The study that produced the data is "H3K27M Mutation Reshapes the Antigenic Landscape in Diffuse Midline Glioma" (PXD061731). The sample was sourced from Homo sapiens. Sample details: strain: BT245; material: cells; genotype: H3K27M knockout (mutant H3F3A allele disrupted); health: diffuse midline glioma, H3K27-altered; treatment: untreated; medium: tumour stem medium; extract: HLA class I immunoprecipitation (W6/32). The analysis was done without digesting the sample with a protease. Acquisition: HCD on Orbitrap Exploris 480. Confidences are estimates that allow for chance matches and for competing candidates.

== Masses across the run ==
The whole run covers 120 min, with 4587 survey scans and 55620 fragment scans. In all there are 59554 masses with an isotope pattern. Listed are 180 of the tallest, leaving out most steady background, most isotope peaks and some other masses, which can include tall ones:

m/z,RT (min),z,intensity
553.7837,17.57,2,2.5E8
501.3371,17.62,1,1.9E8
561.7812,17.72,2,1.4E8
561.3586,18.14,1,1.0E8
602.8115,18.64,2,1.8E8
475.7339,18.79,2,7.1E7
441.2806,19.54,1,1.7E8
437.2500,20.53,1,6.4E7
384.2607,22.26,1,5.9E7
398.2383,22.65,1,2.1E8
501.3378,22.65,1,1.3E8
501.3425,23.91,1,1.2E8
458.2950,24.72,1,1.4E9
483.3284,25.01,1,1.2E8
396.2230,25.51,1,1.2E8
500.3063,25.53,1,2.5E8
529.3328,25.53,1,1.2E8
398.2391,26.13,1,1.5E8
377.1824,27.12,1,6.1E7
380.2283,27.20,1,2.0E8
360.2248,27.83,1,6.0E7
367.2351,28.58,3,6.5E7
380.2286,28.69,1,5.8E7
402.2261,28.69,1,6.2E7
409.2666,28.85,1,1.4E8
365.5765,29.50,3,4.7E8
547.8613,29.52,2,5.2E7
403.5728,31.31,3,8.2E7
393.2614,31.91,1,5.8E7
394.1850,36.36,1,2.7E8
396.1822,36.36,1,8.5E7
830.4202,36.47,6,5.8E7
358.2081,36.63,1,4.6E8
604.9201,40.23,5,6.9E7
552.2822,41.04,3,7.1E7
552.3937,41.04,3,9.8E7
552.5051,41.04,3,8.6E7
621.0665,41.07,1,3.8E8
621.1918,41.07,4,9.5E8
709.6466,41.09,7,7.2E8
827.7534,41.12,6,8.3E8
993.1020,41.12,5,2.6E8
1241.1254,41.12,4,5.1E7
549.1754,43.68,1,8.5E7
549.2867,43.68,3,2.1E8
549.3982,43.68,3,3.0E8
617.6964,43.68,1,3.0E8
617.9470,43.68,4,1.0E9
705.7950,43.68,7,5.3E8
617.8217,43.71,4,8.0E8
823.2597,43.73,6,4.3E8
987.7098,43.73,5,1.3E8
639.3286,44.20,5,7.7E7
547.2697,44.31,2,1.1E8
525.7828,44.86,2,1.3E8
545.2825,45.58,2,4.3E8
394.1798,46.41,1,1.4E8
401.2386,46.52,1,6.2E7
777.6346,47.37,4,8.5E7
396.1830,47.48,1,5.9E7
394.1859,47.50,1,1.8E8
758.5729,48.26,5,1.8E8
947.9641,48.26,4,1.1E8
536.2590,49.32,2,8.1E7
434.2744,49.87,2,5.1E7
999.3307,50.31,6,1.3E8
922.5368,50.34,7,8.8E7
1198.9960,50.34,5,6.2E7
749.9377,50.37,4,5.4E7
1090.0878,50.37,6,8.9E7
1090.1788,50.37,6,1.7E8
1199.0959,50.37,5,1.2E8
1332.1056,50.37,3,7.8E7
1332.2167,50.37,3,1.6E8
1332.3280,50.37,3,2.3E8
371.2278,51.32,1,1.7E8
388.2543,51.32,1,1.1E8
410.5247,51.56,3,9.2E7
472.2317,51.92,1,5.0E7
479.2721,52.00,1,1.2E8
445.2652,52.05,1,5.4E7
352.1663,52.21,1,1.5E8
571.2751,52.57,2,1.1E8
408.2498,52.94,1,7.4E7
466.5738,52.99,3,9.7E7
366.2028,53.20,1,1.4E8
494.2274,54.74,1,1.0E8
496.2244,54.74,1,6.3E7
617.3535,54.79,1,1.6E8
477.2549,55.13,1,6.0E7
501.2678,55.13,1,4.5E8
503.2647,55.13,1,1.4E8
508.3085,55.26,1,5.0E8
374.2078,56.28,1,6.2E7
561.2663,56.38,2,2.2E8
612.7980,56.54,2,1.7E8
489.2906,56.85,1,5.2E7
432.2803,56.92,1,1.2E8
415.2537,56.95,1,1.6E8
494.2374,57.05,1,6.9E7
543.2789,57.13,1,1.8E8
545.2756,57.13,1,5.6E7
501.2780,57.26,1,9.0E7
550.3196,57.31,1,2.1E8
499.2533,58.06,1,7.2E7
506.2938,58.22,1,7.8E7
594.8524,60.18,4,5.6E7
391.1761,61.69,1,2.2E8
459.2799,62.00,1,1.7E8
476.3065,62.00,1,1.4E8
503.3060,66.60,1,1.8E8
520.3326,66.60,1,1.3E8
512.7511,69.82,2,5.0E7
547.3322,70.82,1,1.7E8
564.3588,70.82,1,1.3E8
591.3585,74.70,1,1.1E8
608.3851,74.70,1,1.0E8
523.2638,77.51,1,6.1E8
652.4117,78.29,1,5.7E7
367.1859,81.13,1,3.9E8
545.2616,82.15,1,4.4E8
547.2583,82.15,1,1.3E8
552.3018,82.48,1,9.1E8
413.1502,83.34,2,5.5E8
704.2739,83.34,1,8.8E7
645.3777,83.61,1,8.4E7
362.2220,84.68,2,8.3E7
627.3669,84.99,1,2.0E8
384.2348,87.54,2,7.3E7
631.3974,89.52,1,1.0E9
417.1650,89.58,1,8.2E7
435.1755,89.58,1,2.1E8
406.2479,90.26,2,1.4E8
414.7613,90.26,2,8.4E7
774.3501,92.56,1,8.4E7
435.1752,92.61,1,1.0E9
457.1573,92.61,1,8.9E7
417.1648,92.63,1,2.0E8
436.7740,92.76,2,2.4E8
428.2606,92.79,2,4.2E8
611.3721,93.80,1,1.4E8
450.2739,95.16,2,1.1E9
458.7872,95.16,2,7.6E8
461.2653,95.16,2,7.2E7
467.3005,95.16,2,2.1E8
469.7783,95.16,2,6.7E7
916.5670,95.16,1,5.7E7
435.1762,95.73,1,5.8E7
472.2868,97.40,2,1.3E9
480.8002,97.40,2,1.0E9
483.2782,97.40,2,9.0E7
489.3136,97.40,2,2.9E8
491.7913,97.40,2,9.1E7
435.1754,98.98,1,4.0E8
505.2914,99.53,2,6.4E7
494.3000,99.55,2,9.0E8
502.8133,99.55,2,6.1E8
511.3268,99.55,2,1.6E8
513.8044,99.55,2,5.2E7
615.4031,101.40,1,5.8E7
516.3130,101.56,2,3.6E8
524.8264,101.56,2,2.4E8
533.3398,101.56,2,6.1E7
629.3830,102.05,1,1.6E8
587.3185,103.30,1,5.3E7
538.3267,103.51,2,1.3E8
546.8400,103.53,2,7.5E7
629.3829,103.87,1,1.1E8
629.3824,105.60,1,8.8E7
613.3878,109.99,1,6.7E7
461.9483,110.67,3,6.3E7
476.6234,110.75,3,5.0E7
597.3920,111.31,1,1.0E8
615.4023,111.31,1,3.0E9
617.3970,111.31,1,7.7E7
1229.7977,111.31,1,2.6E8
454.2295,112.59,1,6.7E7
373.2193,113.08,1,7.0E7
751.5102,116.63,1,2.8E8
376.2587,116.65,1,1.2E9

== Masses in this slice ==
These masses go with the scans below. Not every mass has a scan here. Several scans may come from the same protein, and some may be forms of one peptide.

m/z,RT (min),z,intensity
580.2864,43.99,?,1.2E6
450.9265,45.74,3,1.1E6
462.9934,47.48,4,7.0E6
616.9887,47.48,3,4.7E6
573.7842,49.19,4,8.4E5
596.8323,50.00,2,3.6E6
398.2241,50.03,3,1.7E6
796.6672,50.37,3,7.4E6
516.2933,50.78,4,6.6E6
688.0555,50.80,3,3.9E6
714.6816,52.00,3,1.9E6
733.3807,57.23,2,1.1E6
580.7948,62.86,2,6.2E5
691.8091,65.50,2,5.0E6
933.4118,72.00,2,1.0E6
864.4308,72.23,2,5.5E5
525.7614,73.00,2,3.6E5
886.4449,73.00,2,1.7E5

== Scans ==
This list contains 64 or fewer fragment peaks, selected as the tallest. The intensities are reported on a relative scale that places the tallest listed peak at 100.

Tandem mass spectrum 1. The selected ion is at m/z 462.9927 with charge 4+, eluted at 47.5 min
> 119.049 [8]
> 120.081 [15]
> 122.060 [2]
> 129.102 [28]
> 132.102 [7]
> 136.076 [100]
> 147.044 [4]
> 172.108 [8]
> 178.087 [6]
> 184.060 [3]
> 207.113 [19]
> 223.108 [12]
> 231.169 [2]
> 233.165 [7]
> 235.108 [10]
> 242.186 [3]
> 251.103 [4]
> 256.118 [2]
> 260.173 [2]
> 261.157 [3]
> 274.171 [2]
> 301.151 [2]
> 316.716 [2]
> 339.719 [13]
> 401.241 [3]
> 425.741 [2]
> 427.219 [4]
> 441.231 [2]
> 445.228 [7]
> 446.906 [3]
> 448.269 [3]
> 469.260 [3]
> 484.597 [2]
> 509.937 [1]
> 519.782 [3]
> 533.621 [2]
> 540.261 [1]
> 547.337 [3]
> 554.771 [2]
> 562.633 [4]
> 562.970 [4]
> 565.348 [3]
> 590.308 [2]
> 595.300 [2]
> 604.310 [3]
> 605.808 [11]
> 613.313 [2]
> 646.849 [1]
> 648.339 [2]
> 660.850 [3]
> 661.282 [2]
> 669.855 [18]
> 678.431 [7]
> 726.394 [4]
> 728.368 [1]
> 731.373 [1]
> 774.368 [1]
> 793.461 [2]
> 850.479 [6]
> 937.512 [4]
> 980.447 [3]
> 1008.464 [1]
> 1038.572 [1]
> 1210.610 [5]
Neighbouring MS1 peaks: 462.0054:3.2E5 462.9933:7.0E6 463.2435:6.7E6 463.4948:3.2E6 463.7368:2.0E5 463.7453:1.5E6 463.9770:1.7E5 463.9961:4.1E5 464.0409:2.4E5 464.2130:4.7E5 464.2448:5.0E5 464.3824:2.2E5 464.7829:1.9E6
Fragment ions: 136.08 imm(Y), 207.11 internal SF-CO, 669.86 y12²⁺, 120.08 imm(F), 339.72 y5²⁺, 223.11 a2, 605.81 y11²⁺, 235.11 internal SF, 678.43 y5, 132.10 y1, 850.48 y7, 1210.61 y11, 726.39 y13²⁺, 562.97 y15³⁺ iso1, 937.51 y8, 562.63 y15³⁺, 251.10 b2, 446.91 y12³⁺, 448.27 internal YRK, 519.78 y9²⁺, 469.26 y8²⁺, 660.85 y12-H2O²⁺, 547.34 internal YRKV, 242.19 internal IK, 533.62 y14³⁺, 301.15 internal KGD, 425.74 y7²⁺, 484.60 y13³⁺, 231.17 y2, 793.46 y6, 540.26 b14³⁺, 1038.57 y9
Assignment: YSFIKGDTSGDYRKVL - 99%
Source protein: Annexin A4 (ANXA4, P09525)

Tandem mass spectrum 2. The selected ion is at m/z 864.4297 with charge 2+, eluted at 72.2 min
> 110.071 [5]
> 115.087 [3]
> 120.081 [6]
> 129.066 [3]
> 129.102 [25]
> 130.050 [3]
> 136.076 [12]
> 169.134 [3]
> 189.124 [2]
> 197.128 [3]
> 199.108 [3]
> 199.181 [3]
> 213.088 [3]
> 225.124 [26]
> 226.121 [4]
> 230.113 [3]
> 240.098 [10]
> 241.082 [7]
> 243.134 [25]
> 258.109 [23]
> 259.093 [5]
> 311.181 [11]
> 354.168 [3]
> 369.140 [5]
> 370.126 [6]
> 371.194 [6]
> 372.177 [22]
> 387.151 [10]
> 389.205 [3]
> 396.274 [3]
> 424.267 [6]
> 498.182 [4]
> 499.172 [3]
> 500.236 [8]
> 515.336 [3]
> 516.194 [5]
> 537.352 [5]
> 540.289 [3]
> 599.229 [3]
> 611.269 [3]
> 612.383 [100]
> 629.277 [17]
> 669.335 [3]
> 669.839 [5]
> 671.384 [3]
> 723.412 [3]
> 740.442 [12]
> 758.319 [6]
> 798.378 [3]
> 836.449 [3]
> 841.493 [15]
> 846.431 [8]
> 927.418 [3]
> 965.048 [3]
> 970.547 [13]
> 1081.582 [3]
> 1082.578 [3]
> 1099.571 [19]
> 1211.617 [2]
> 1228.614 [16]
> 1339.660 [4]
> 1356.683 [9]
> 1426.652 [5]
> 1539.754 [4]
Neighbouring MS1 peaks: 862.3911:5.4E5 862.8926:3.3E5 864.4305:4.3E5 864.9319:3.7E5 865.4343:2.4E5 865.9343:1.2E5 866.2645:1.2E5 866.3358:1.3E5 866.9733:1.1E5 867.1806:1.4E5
Fragment ions: 612.38 y6, 225.12 b2-H2O, 243.13 b2, 258.11 internal EQ, 372.18 b3, 1099.57 y10, 629.28 b5, 1228.61 y11, 841.49 y8, 970.55 y9, 740.44 y7, 311.18 internal PGR, 240.10 internal EQ-H2O, 387.15 internal EQE, 1356.68 y12, 500.24 b4, 241.08 internal EE-H2O, 371.19 internal LEQ, 758.32 b6, 424.27 internal PGRL, 369.14 internal EQE-H2O, 1426.65 b12, 537.35 internal PGRLL, 259.09 internal EE, 669.84 y12-H2O²⁺, 516.19 internal EQEE, 1339.66 y12-NH3, 226.12 internal QP, 1539.75 b13, 723.41 y7-NH3, 230.11 internal TQ, 611.27 b5-H2O, 1082.58 y10-H2O iso1, 130.05 b1, 354.17 b3-H2O, 515.34 y5, 1081.58 y10-H2O, 189.12 y2
Assignment: [Acetyl]-SLEQEEETQPGRLLG - 99%
Source protein: Sideroflexin-4 (SFXN4, Q6P4A7)

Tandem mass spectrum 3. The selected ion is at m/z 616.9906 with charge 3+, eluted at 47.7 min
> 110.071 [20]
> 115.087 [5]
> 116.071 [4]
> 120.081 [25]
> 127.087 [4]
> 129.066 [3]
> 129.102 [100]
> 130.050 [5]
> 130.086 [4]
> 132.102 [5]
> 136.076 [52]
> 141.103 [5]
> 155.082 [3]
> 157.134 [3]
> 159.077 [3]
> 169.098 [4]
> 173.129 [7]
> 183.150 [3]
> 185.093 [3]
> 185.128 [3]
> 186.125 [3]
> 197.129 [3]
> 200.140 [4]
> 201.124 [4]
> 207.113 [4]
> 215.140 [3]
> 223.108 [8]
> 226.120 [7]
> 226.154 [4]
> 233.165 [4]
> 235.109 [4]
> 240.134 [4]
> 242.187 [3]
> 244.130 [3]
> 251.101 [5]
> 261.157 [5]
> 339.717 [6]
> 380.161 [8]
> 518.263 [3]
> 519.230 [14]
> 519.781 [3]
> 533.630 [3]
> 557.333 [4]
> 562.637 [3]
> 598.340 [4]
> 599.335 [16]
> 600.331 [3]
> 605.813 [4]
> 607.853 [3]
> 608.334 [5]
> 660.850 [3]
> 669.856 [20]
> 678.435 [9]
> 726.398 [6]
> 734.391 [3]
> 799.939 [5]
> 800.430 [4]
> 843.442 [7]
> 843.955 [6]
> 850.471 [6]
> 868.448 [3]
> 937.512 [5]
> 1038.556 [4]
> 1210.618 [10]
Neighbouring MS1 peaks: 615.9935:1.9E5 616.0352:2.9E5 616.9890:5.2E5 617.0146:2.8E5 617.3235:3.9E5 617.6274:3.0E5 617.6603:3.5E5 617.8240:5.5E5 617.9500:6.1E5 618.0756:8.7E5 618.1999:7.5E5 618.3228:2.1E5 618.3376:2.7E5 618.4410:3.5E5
Same neutral mass as scan 1, at another charge and at about the same time. Shared peaks include that scan's y8, y9, y9²⁺, y11, y11²⁺, y12²⁺, y13²⁺ and y15³⁺.
Fragment ions: 136.08 imm(Y), 120.08 imm(F), 669.86 y12²⁺, 1210.62 y11, 678.44 y5, 223.11 a2, 380.16 b3-H2O, 843.44 y15²⁺, 850.47 y7, 339.72 y5²⁺, 726.40 y13²⁺, 799.94 y14²⁺, 251.10 b2, 132.10 y1, 937.51 y8, 605.81 y11²⁺, 1038.56 y9, 562.64 y15³⁺, 660.85 y12-H2O²⁺, 519.78 y9²⁺
Assignment: YSFIKGDTSGDYRKVL - 99%
Source protein: Annexin A4 (ANXA4, P09525)

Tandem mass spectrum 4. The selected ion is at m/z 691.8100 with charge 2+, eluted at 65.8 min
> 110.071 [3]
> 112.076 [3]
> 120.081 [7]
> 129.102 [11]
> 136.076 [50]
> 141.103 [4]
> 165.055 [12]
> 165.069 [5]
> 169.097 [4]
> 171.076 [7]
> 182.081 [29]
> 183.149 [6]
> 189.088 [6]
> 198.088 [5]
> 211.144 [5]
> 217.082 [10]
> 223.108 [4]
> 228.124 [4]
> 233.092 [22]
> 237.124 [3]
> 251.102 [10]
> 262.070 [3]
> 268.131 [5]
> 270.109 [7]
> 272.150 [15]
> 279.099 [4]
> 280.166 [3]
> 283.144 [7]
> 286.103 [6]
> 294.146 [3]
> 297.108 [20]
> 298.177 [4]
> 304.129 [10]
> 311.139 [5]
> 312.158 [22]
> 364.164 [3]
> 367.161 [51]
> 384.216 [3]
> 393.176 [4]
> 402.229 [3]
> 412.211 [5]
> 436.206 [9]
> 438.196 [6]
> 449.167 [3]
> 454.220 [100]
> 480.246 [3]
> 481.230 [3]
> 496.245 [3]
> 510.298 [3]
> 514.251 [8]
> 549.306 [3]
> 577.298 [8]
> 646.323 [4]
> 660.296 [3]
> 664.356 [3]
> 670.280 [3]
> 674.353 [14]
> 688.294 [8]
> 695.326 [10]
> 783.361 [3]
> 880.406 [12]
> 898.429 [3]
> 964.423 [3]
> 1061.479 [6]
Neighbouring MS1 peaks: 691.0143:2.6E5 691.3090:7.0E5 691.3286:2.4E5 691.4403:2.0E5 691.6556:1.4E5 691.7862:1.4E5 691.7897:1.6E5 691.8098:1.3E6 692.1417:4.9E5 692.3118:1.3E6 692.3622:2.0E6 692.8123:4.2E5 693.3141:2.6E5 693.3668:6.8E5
Fragment ions: none made
Assignment: none found

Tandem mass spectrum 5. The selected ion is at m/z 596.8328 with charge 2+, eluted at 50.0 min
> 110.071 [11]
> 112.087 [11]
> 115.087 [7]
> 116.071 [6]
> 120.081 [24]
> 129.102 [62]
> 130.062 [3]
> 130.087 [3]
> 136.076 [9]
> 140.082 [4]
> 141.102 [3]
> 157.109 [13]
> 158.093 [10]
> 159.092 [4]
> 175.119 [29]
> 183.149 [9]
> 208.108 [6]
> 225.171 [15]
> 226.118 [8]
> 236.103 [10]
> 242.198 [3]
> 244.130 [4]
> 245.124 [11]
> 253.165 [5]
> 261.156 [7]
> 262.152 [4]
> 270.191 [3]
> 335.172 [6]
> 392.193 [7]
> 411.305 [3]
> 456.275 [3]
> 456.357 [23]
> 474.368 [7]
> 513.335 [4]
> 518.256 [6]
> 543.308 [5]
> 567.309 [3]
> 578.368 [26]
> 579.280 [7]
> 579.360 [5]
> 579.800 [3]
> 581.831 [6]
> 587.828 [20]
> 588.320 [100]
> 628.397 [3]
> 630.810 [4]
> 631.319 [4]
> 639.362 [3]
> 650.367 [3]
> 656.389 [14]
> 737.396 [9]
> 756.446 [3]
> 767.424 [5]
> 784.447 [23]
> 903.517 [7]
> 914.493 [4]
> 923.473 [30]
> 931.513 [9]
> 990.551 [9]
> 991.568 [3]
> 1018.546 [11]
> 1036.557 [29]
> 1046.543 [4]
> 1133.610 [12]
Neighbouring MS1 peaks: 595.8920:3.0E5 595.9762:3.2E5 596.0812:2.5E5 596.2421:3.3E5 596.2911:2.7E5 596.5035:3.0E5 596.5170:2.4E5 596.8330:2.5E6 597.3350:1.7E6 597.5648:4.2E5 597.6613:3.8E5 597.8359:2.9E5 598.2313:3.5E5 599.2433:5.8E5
Fragment ions: 588.32 parent-NH3²⁺, 923.47 y8, 1036.56 y9, 175.12 y1, 784.45 b7, 587.83 parent-H2O²⁺, 157.11 y1-H2O, 1018.55 b9, 110.07 imm(H), 112.09 imm(R-NH3), 158.09 y1-NH3, 737.40 y6, 990.55 a9, 253.17 b2-NH3, 270.19 b2, 650.37 y5, 242.20 a2
Assignment: RIDASQLPHR - 90%; RLPQHTPTSR - 5%
More than one peptide fits the precursor and some of the fragments.
Source protein: Small integral membrane protein 2 (SMIM2, Q9BVW6)

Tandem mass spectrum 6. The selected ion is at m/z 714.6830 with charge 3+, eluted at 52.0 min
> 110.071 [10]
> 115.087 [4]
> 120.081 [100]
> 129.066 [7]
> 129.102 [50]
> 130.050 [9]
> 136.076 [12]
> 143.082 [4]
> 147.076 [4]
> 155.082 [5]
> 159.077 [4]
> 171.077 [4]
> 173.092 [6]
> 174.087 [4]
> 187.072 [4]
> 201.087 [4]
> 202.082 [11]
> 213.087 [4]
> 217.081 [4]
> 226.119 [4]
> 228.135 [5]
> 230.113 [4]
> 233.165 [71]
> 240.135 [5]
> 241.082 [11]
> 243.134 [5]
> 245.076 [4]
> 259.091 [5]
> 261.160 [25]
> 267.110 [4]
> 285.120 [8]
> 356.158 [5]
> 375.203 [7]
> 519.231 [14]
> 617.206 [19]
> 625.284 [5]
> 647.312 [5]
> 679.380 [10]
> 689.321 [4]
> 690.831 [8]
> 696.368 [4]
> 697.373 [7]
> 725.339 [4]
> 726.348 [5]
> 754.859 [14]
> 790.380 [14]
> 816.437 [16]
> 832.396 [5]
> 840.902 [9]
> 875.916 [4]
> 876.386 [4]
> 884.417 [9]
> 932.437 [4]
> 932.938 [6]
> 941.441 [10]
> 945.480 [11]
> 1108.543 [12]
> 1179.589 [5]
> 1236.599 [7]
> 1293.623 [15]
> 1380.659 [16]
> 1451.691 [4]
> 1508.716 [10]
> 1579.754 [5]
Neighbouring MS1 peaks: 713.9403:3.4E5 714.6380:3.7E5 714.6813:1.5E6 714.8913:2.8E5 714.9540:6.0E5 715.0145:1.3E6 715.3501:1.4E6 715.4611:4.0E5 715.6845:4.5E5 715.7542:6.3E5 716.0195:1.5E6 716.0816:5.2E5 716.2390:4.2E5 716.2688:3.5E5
Fragment ions: 120.08 imm(F), 233.17 a2, 261.16 b2, 816.44 y6, 1380.66 y12, 1293.62 y11, 790.38 y15²⁺, 754.86 y14²⁺, 136.08 imm(Y), 1108.54 y8, 202.08 internal NS, 945.48 y7, 941.44 b18²⁺, 110.07 imm(H), 1508.72 y14, 679.38 y5, 884.42 y17²⁺, 840.90 y16²⁺, 690.83 y12²⁺, 375.20 b3, 1236.60 y10, 129.07 internal AG, 173.09 internal TA, 932.94 b18-NH3²⁺, 243.13 y2-H2O, 1579.75 y15, 1179.59 y9, 228.14 internal LN, 726.35 y13²⁺, 647.31 y11²⁺, 155.08 internal TA-H2O, 1451.69 y13, 159.08 internal AS, 230.11 internal TAG, 174.09 internal NS-CO, 267.11 internal EH, 932.44 b18-H2O²⁺
Assignment: FLNSTAGASGGAYEHRYVEL - 99%
Source protein: Heterogeneous nuclear ribonucleoprotein H (HNRNPH1, P31943)

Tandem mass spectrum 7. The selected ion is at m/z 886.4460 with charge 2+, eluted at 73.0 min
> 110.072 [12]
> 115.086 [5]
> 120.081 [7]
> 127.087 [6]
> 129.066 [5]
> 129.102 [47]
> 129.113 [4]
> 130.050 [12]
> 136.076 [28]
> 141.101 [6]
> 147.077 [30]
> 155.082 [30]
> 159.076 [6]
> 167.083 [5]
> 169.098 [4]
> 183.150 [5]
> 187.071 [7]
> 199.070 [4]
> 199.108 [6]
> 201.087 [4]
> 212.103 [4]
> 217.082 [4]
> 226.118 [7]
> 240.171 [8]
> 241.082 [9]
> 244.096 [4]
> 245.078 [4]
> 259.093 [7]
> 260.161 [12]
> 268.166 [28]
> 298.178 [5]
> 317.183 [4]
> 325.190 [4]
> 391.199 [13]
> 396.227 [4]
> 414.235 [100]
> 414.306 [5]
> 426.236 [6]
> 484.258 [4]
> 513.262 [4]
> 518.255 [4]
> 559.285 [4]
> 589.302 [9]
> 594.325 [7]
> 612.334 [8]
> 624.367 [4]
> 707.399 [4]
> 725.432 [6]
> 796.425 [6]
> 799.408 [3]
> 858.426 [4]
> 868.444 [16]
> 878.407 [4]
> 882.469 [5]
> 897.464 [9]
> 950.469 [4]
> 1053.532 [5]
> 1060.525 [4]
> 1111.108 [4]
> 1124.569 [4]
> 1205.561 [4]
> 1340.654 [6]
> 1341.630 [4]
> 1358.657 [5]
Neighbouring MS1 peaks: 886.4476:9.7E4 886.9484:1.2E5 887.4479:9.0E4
Fragment ions: 414.24 y4, 147.08 y1, 268.17 internal PGL, 260.16 y2, 130.05 y1-NH3, 897.46 b9, 612.33 b6, 594.33 b6-H2O, 199.11 b2, 426.24 b4, 1358.66 b14, 129.07 y1-H2O, 1053.53 b11-H2O, 396.23 y4-H2O, 1124.57 b12-H2O, 1341.63 b14-NH3, 317.18 y3, 325.19 internal PLN, 513.26 b5
Assignment: TPLNSVLGDSSASEPGLQ - 99%
Source protein: Protein enabled homolog (ENAH, Q8N8S7)

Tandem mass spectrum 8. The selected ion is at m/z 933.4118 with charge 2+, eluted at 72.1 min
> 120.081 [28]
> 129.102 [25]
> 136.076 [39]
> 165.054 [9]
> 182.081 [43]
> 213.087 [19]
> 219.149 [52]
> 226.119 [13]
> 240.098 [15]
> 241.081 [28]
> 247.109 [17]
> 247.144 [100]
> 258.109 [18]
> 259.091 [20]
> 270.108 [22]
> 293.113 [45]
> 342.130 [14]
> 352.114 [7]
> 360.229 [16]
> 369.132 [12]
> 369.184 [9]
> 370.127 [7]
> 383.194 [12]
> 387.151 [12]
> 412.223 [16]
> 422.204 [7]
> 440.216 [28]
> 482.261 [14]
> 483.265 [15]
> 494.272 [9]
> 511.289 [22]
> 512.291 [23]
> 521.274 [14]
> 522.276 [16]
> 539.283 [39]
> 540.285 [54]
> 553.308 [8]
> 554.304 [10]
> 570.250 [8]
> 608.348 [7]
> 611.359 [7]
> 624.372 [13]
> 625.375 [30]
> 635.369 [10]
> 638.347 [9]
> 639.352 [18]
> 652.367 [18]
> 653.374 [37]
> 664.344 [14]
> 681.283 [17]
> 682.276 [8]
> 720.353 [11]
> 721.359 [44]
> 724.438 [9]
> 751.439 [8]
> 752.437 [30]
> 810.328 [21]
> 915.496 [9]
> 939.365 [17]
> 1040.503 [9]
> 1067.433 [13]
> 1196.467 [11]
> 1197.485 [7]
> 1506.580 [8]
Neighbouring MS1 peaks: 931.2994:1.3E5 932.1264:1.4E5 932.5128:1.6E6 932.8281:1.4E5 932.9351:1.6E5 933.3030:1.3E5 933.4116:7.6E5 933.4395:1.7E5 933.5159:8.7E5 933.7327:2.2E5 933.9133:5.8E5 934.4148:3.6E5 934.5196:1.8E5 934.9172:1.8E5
Fragment ions: 247.14 b2, 219.15 a2, 293.11 y2-H2O, 182.08 y1, 136.08 imm(Y), 120.08 imm(F), 360.23 b3, 342.13 internal PDE, 387.15 internal QEE, 1040.50 b10, 1506.58 y13
Assignment: FVIPDEGGPQEEQEEY - 90%
Source protein: Microtubule-associated protein RP/EB family member 1 (MAPRE1, Q15691)

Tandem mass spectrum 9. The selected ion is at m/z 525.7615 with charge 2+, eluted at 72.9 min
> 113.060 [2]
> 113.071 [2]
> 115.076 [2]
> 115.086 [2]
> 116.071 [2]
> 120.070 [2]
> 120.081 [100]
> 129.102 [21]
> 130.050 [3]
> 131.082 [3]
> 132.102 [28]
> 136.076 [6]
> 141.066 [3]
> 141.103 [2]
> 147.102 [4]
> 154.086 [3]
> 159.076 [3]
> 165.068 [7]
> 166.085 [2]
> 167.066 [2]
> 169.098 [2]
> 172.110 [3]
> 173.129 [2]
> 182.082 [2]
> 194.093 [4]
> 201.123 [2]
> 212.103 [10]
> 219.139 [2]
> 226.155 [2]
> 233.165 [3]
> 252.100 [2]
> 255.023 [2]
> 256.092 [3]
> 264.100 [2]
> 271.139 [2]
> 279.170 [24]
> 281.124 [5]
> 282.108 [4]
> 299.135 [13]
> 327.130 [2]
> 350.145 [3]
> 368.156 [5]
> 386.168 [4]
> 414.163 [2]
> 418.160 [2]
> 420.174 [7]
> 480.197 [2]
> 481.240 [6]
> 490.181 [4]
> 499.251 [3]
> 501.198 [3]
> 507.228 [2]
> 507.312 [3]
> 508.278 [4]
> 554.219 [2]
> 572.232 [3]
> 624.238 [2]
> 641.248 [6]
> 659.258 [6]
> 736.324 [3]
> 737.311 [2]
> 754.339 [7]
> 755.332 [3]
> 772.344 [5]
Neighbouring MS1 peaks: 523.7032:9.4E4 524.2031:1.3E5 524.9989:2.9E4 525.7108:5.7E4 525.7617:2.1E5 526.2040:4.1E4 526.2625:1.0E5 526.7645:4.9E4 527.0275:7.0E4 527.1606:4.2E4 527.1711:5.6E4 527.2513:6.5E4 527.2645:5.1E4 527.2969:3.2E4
Fragment ions: 120.08 imm(F), 132.10 y1, 279.17 y2, 299.14 internal PNS, 212.10 internal PN, 754.34 b8-H2O, 641.25 b7-H2O, 659.26 b7, 772.34 b8, 281.12 internal PNS-H2O, 386.17 internal PNSS, 572.23 b6, 256.09 b3-H2O, 141.07 b2-H2O, 159.08 b2, 131.08 a2, 499.25 internal PNSSI, 201.12 internal SI, 554.22 b6-H2O, 414.16 internal SDPN, 327.13 internal DPN, 173.13 internal SI-CO
Assignment: ASDPNSSIFL - 99%
Source protein: Tryptophan--tRNA ligase, cytoplasmic (WARS1, P23381)

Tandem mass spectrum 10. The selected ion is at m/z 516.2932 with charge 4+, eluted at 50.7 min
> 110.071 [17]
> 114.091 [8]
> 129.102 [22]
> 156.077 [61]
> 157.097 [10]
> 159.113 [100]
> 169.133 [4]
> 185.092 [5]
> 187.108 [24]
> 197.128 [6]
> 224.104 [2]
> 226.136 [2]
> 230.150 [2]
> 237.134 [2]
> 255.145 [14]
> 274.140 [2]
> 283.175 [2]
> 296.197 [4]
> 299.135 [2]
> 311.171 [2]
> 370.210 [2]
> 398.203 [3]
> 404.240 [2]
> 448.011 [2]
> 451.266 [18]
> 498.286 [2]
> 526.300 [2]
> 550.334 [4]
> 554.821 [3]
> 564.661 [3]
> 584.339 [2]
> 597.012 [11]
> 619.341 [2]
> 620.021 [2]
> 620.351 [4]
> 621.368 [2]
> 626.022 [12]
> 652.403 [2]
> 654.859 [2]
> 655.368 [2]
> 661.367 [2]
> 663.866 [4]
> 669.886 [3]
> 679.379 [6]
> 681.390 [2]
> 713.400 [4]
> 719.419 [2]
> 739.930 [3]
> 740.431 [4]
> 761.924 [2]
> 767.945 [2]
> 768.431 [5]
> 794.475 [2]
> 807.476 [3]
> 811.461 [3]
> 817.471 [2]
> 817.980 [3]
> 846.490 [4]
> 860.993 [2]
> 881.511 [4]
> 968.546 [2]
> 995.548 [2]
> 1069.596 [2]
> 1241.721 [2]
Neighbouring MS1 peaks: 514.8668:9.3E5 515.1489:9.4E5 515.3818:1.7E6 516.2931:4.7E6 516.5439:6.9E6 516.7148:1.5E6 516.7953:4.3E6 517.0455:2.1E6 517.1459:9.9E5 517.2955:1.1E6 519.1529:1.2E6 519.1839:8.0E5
Fragment ions: 159.11 a2, 156.08 y1, 187.11 b2, 129.10 internal GV-CO, 451.27 y4, 110.07 imm(H), 255.15 y2, 626.02 y18³⁺, 597.01 y17³⁺, 157.10 internal GV, 197.13 internal VP, 679.38 y6, 185.09 internal SP, 740.43 y13²⁺ iso1, 846.49 y16²⁺, 550.33 y5, 296.20 internal VPV, 169.13 internal VP-CO, 564.66 y16³⁺, 739.93 y13²⁺, 554.82 y10²⁺, 807.48 y7, 817.98 y15²⁺, 274.14 b3, 311.17 internal PGGV, 448.01 y17⁴⁺, 498.29 y9²⁺, 995.55 y9, 226.14 y4²⁺, 404.24 y7²⁺, 661.37 y6-H2O, 230.15 internal TK, 299.14 internal SPGG, 237.13 y2-H2O, 619.34 y11²⁺
Assignment: SVSPGGVKLEISTKEVPVVH - 99%
Source protein: Band 4.1-like protein 3 (EPB41L3, Q9Y2J2)

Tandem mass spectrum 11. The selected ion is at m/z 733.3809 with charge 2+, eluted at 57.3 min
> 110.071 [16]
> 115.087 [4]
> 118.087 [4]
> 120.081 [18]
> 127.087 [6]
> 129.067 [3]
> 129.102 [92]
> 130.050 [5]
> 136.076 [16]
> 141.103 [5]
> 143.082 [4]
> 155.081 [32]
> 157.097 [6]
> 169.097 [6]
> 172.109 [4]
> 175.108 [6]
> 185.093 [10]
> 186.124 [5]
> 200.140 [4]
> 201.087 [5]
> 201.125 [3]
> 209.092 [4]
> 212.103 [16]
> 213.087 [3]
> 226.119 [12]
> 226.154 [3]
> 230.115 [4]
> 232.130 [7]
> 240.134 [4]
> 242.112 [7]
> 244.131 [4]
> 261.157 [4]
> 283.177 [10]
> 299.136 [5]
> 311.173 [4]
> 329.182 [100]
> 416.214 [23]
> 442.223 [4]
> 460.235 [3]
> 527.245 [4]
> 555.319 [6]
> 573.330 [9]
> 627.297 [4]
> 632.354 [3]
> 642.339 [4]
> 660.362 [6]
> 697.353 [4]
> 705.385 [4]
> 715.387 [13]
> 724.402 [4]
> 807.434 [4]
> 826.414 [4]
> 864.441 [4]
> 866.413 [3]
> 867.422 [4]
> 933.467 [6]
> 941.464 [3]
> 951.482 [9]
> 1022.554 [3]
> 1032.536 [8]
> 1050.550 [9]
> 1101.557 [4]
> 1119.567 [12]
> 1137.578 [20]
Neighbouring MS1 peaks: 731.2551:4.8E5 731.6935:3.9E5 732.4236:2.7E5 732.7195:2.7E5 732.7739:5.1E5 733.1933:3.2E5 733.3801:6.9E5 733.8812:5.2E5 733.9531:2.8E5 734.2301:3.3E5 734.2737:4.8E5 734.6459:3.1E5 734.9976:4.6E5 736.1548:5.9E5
Fragment ions: 329.18 y4, 155.08 internal PG, 416.21 y5, 1137.58 b11, 120.08 imm(F), 212.10 internal PGG, 1119.57 b11-H2O, 226.12 internal GSV-H2O, 185.09 internal SP, 951.48 b9, 1050.55 b10, 573.33 b5, 1032.54 b10-H2O, 232.13 y3, 242.11 internal SPG, 933.47 b9-H2O, 157.10 y2-H2O, 555.32 b5-H2O, 127.09 internal PG-CO, 175.11 y2, 660.36 b6, 299.14 internal SPGG, 311.17 y4-H2O, 864.44 b8, 807.43 b7, 118.09 y1, 244.13 internal GSV, 642.34 b6-H2O, 442.22 b4-H2O, 460.24 b4, 201.13 internal IS, 1022.55 a10
Assignment: KTETISFGSVSPGGV - 99%
Source protein: Band 4.1-like protein 3 (EPB41L3, Q9Y2J2)

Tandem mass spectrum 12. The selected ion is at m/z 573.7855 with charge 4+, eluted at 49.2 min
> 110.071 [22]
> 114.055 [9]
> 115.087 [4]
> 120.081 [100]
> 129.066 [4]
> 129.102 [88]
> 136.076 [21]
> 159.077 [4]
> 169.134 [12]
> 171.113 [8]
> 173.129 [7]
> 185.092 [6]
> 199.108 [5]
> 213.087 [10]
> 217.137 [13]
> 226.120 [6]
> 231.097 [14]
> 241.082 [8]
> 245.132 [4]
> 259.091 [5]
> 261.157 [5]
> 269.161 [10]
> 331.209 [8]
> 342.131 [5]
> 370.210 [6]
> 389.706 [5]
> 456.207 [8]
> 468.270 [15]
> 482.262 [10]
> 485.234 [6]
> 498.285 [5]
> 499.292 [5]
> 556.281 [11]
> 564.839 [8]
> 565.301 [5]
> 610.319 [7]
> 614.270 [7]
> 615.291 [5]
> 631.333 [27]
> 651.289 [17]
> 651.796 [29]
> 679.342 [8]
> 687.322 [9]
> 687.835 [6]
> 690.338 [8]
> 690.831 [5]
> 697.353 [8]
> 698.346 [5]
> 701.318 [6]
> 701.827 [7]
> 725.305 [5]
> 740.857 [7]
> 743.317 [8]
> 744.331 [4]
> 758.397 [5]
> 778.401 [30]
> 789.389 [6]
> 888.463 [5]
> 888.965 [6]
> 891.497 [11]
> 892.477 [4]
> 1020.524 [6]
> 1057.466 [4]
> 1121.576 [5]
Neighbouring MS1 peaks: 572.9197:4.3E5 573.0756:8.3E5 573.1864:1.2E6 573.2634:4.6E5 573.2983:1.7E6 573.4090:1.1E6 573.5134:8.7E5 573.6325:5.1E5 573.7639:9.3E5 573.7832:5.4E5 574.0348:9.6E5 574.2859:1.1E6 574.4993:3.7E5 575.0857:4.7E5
Fragment ions: 120.08 imm(F), 778.40 y6, 631.33 y5, 110.07 imm(H), 136.08 imm(Y), 468.27 y4, 231.10 a2, 891.50 y7, 482.26 b4-H2O, 697.35 b6-H2O, 241.08 b2-H2O, 171.11 internal PT-CO, 331.21 y3, 690.34 y11²⁺, 610.32 b5-H2O, 740.86 y12²⁺, 701.32 b12²⁺, 789.39 y13²⁺, 185.09 b3-H2O²⁺, 1020.52 y8, 226.12 y4-NH3²⁺, 259.09 b2, 199.11 internal PT, 499.29 internal EKIQ, 389.71 y6²⁺, 698.35 b6-NH3, 1121.58 y9
Assignment: EEKIQSPTEETEIFYHRGV - 99%
Source protein: Sideroflexin-4 (SFXN4, Q6P4A7)

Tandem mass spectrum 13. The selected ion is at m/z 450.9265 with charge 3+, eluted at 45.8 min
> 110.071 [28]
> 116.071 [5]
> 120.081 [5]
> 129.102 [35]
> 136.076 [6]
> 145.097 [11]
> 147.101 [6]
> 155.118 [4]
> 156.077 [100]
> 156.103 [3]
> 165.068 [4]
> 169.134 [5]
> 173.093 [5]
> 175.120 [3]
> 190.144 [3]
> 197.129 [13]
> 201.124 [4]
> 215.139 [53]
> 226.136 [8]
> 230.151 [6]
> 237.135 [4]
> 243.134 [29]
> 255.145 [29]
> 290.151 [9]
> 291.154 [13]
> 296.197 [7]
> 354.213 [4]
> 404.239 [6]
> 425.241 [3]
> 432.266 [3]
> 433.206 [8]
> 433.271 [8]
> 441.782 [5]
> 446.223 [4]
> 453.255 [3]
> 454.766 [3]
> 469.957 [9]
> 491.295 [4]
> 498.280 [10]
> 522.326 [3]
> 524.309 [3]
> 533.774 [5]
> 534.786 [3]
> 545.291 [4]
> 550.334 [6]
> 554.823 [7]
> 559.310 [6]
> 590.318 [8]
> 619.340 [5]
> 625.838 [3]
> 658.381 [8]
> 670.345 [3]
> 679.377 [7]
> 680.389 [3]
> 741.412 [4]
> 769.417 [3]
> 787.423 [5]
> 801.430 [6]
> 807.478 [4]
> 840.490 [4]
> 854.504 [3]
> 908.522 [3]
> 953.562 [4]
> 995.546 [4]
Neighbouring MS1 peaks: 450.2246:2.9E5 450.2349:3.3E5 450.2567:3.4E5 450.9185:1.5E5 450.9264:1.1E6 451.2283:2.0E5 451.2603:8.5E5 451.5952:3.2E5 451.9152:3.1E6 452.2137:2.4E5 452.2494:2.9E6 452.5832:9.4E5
Compared with scan 10, the neutral mass is about 711.39 Da lighter. The peaks in common include that scan's y5, y6, y7, y7²⁺, y9, y9²⁺, y10²⁺ and y11²⁺.
Fragment ions: 156.08 y1, 215.14 a2, 255.15 y2, 243.13 b2, 110.07 imm(H), 197.13 internal VP, 498.28 y9²⁺, 226.14 y4²⁺, 679.38 y6, 296.20 internal VPV, 554.82 y10²⁺, 404.24 y7²⁺, 801.43 b7, 550.33 y5, 230.15 internal TK, 619.34 y11²⁺, 169.13 internal VP-CO, 201.12 internal IS, 995.55 y9, 807.48 y7, 237.14 y2-H2O, 354.21 y3, 446.22 internal STKE, 454.77 y8²⁺, 908.52 y8, 425.24 b4-H2O
Assignment: LEISTKEVPVVH - 99%
Source protein: Band 4.1-like protein 3 (EPB41L3, Q9Y2J2)

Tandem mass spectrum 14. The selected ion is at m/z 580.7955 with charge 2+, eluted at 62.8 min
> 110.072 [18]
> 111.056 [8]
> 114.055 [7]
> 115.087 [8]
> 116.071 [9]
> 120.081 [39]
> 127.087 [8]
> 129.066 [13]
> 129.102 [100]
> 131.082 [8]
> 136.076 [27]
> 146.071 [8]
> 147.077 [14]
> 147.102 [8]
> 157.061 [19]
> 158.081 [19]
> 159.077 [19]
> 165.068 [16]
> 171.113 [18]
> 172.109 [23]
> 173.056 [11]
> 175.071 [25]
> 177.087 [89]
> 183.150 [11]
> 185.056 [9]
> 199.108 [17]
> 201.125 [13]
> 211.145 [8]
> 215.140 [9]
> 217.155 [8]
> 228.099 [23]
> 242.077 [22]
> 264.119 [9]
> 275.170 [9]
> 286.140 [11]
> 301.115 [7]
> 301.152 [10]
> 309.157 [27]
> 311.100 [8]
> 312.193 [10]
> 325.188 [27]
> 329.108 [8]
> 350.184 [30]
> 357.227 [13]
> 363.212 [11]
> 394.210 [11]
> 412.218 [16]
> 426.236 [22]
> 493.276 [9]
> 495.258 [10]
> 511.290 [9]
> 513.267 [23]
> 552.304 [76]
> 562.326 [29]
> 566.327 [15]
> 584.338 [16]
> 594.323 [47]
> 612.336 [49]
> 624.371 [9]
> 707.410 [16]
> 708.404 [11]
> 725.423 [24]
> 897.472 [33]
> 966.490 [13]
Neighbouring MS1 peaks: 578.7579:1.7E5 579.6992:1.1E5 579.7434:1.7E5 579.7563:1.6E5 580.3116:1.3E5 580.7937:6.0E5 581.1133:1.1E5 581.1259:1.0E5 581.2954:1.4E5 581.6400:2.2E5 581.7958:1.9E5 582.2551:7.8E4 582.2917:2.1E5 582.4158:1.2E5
Against scan 7, the neutral mass is about 611.30 Da lighter. Shared peaks include scan 7's b2, b4, b5, b6 and b9.
Fragment ions: 177.09 y2, 612.34 b6, 594.32 b6-H2O, 897.47 b9, 325.19 internal PLN, 725.42 b7, 513.27 b5, 426.24 b4, 159.08 y2-H2O, 171.11 a2, 199.11 b2, 584.34 a6, 412.22 internal PLNS, 707.41 b7-H2O, 966.49 b10-H2O, 286.14 internal LGD, 301.15 internal NSV, 312.19 b3, 495.26 b5-H2O, 624.37 internal PLNSVL, 264.12 y3, 511.29 internal PLNSV
Assignment: TPLNSVLGDSSA - 99%
Source protein: Protein enabled homolog (ENAH, Q8N8S7)

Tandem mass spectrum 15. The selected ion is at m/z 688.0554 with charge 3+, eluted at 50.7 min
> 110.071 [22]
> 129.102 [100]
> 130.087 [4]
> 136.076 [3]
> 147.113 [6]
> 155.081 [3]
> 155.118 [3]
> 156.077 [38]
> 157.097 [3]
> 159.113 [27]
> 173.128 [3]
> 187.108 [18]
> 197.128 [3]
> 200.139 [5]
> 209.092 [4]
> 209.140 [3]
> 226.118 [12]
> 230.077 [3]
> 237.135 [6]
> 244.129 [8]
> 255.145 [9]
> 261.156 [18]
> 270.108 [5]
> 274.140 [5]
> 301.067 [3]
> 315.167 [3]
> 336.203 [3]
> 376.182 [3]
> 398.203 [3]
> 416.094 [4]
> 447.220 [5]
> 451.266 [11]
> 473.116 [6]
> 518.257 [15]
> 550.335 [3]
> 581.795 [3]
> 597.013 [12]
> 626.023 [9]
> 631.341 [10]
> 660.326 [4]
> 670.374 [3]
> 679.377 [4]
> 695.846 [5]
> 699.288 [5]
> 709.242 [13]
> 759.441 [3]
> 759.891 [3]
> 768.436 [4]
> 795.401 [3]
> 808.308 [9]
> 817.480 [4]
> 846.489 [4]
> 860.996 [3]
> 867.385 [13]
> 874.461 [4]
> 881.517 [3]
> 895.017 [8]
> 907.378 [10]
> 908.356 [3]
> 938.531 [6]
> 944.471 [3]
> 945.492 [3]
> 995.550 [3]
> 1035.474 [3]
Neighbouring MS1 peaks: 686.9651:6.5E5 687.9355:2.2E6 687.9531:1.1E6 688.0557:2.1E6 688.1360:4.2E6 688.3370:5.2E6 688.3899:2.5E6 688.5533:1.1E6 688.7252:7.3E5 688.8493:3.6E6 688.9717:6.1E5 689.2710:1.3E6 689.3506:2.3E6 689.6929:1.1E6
The same neutral mass as scan 10, in a different charge state and at about the same time. The peaks in common include that scan's y2, y4, y5, y6, y9, y16²⁺, y17³⁺ and y18³⁺.
Fragment ions: 156.08 y1, 159.11 a2, 110.07 imm(H), 187.11 b2, 597.01 y17³⁺, 451.27 y4, 626.02 y18³⁺, 255.15 y2, 895.02 y17²⁺, 938.53 y18²⁺, 237.14 y2-H2O, 274.14 b3, 679.38 y6, 846.49 y16²⁺, 995.55 y9, 550.34 y5, 336.20 y3-H2O
Assignment: SVSPGGVKLEISTKEVPVVH - 90%
Source protein: Band 4.1-like protein 3 (EPB41L3, Q9Y2J2)

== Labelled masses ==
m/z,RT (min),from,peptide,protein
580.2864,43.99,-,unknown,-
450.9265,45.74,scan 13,LEISTKEVPVVH,EPB41L3
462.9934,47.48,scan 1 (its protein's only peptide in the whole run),YSFIKGDTSGDYRKVL,ANXA4 (rests on one peptide)
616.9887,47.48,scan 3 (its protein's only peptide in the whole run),YSFIKGDTSGDYRKVL,ANXA4 (rests on one peptide)
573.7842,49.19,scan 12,EEKIQSPTEETEIFYHRGV,SFXN4
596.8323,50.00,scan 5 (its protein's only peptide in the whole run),RIDASQLPHR,SMIM2 (rests on one peptide)
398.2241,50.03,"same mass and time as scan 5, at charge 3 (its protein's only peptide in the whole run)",RIDASQLPHR,SMIM2 (rests on one peptide)
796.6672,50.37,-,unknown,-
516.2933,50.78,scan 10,SVSPGGVKLEISTKEVPVVH,EPB41L3
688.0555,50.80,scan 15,SVSPGGVKLEISTKEVPVVH,EPB41L3
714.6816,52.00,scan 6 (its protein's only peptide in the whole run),FLNSTAGASGGAYEHRYVEL,HNRNPH1 (rests on one peptide)
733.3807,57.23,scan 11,KTETISFGSVSPGGV,EPB41L3
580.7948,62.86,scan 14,TPLNSVLGDSSA,ENAH
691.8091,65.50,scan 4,unknown,-
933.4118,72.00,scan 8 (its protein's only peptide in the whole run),FVIPDEGGPQEEQEEY,MAPRE1 (rests on one peptide)
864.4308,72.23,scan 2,[Acetyl]-SLEQEEETQPGRLLG,SFXN4
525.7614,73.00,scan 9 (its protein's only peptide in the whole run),ASDPNSSIFL,WARS1 (rests on one peptide)
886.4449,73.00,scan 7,TPLNSVLGDSSASEPGLQ,ENAH

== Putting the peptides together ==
- Scans 2 and 12: 2 peptides of Sideroflexin-4 (SFXN4, Q6P4A7). These scans cover residues 2-16 and 319-337 of its 337 residues.
- Scans 7 and 14: 2 peptides of Protein enabled homolog (ENAH, Q8N8S7). These scans cover residues 275-292 of its 591 residues.
- Scans 10, 11, 13 and 15: 3 peptides of Band 4.1-like protein 3 (EPB41L3, Q9Y2J2). These scans cover residues 952-979 of its 1087 residues.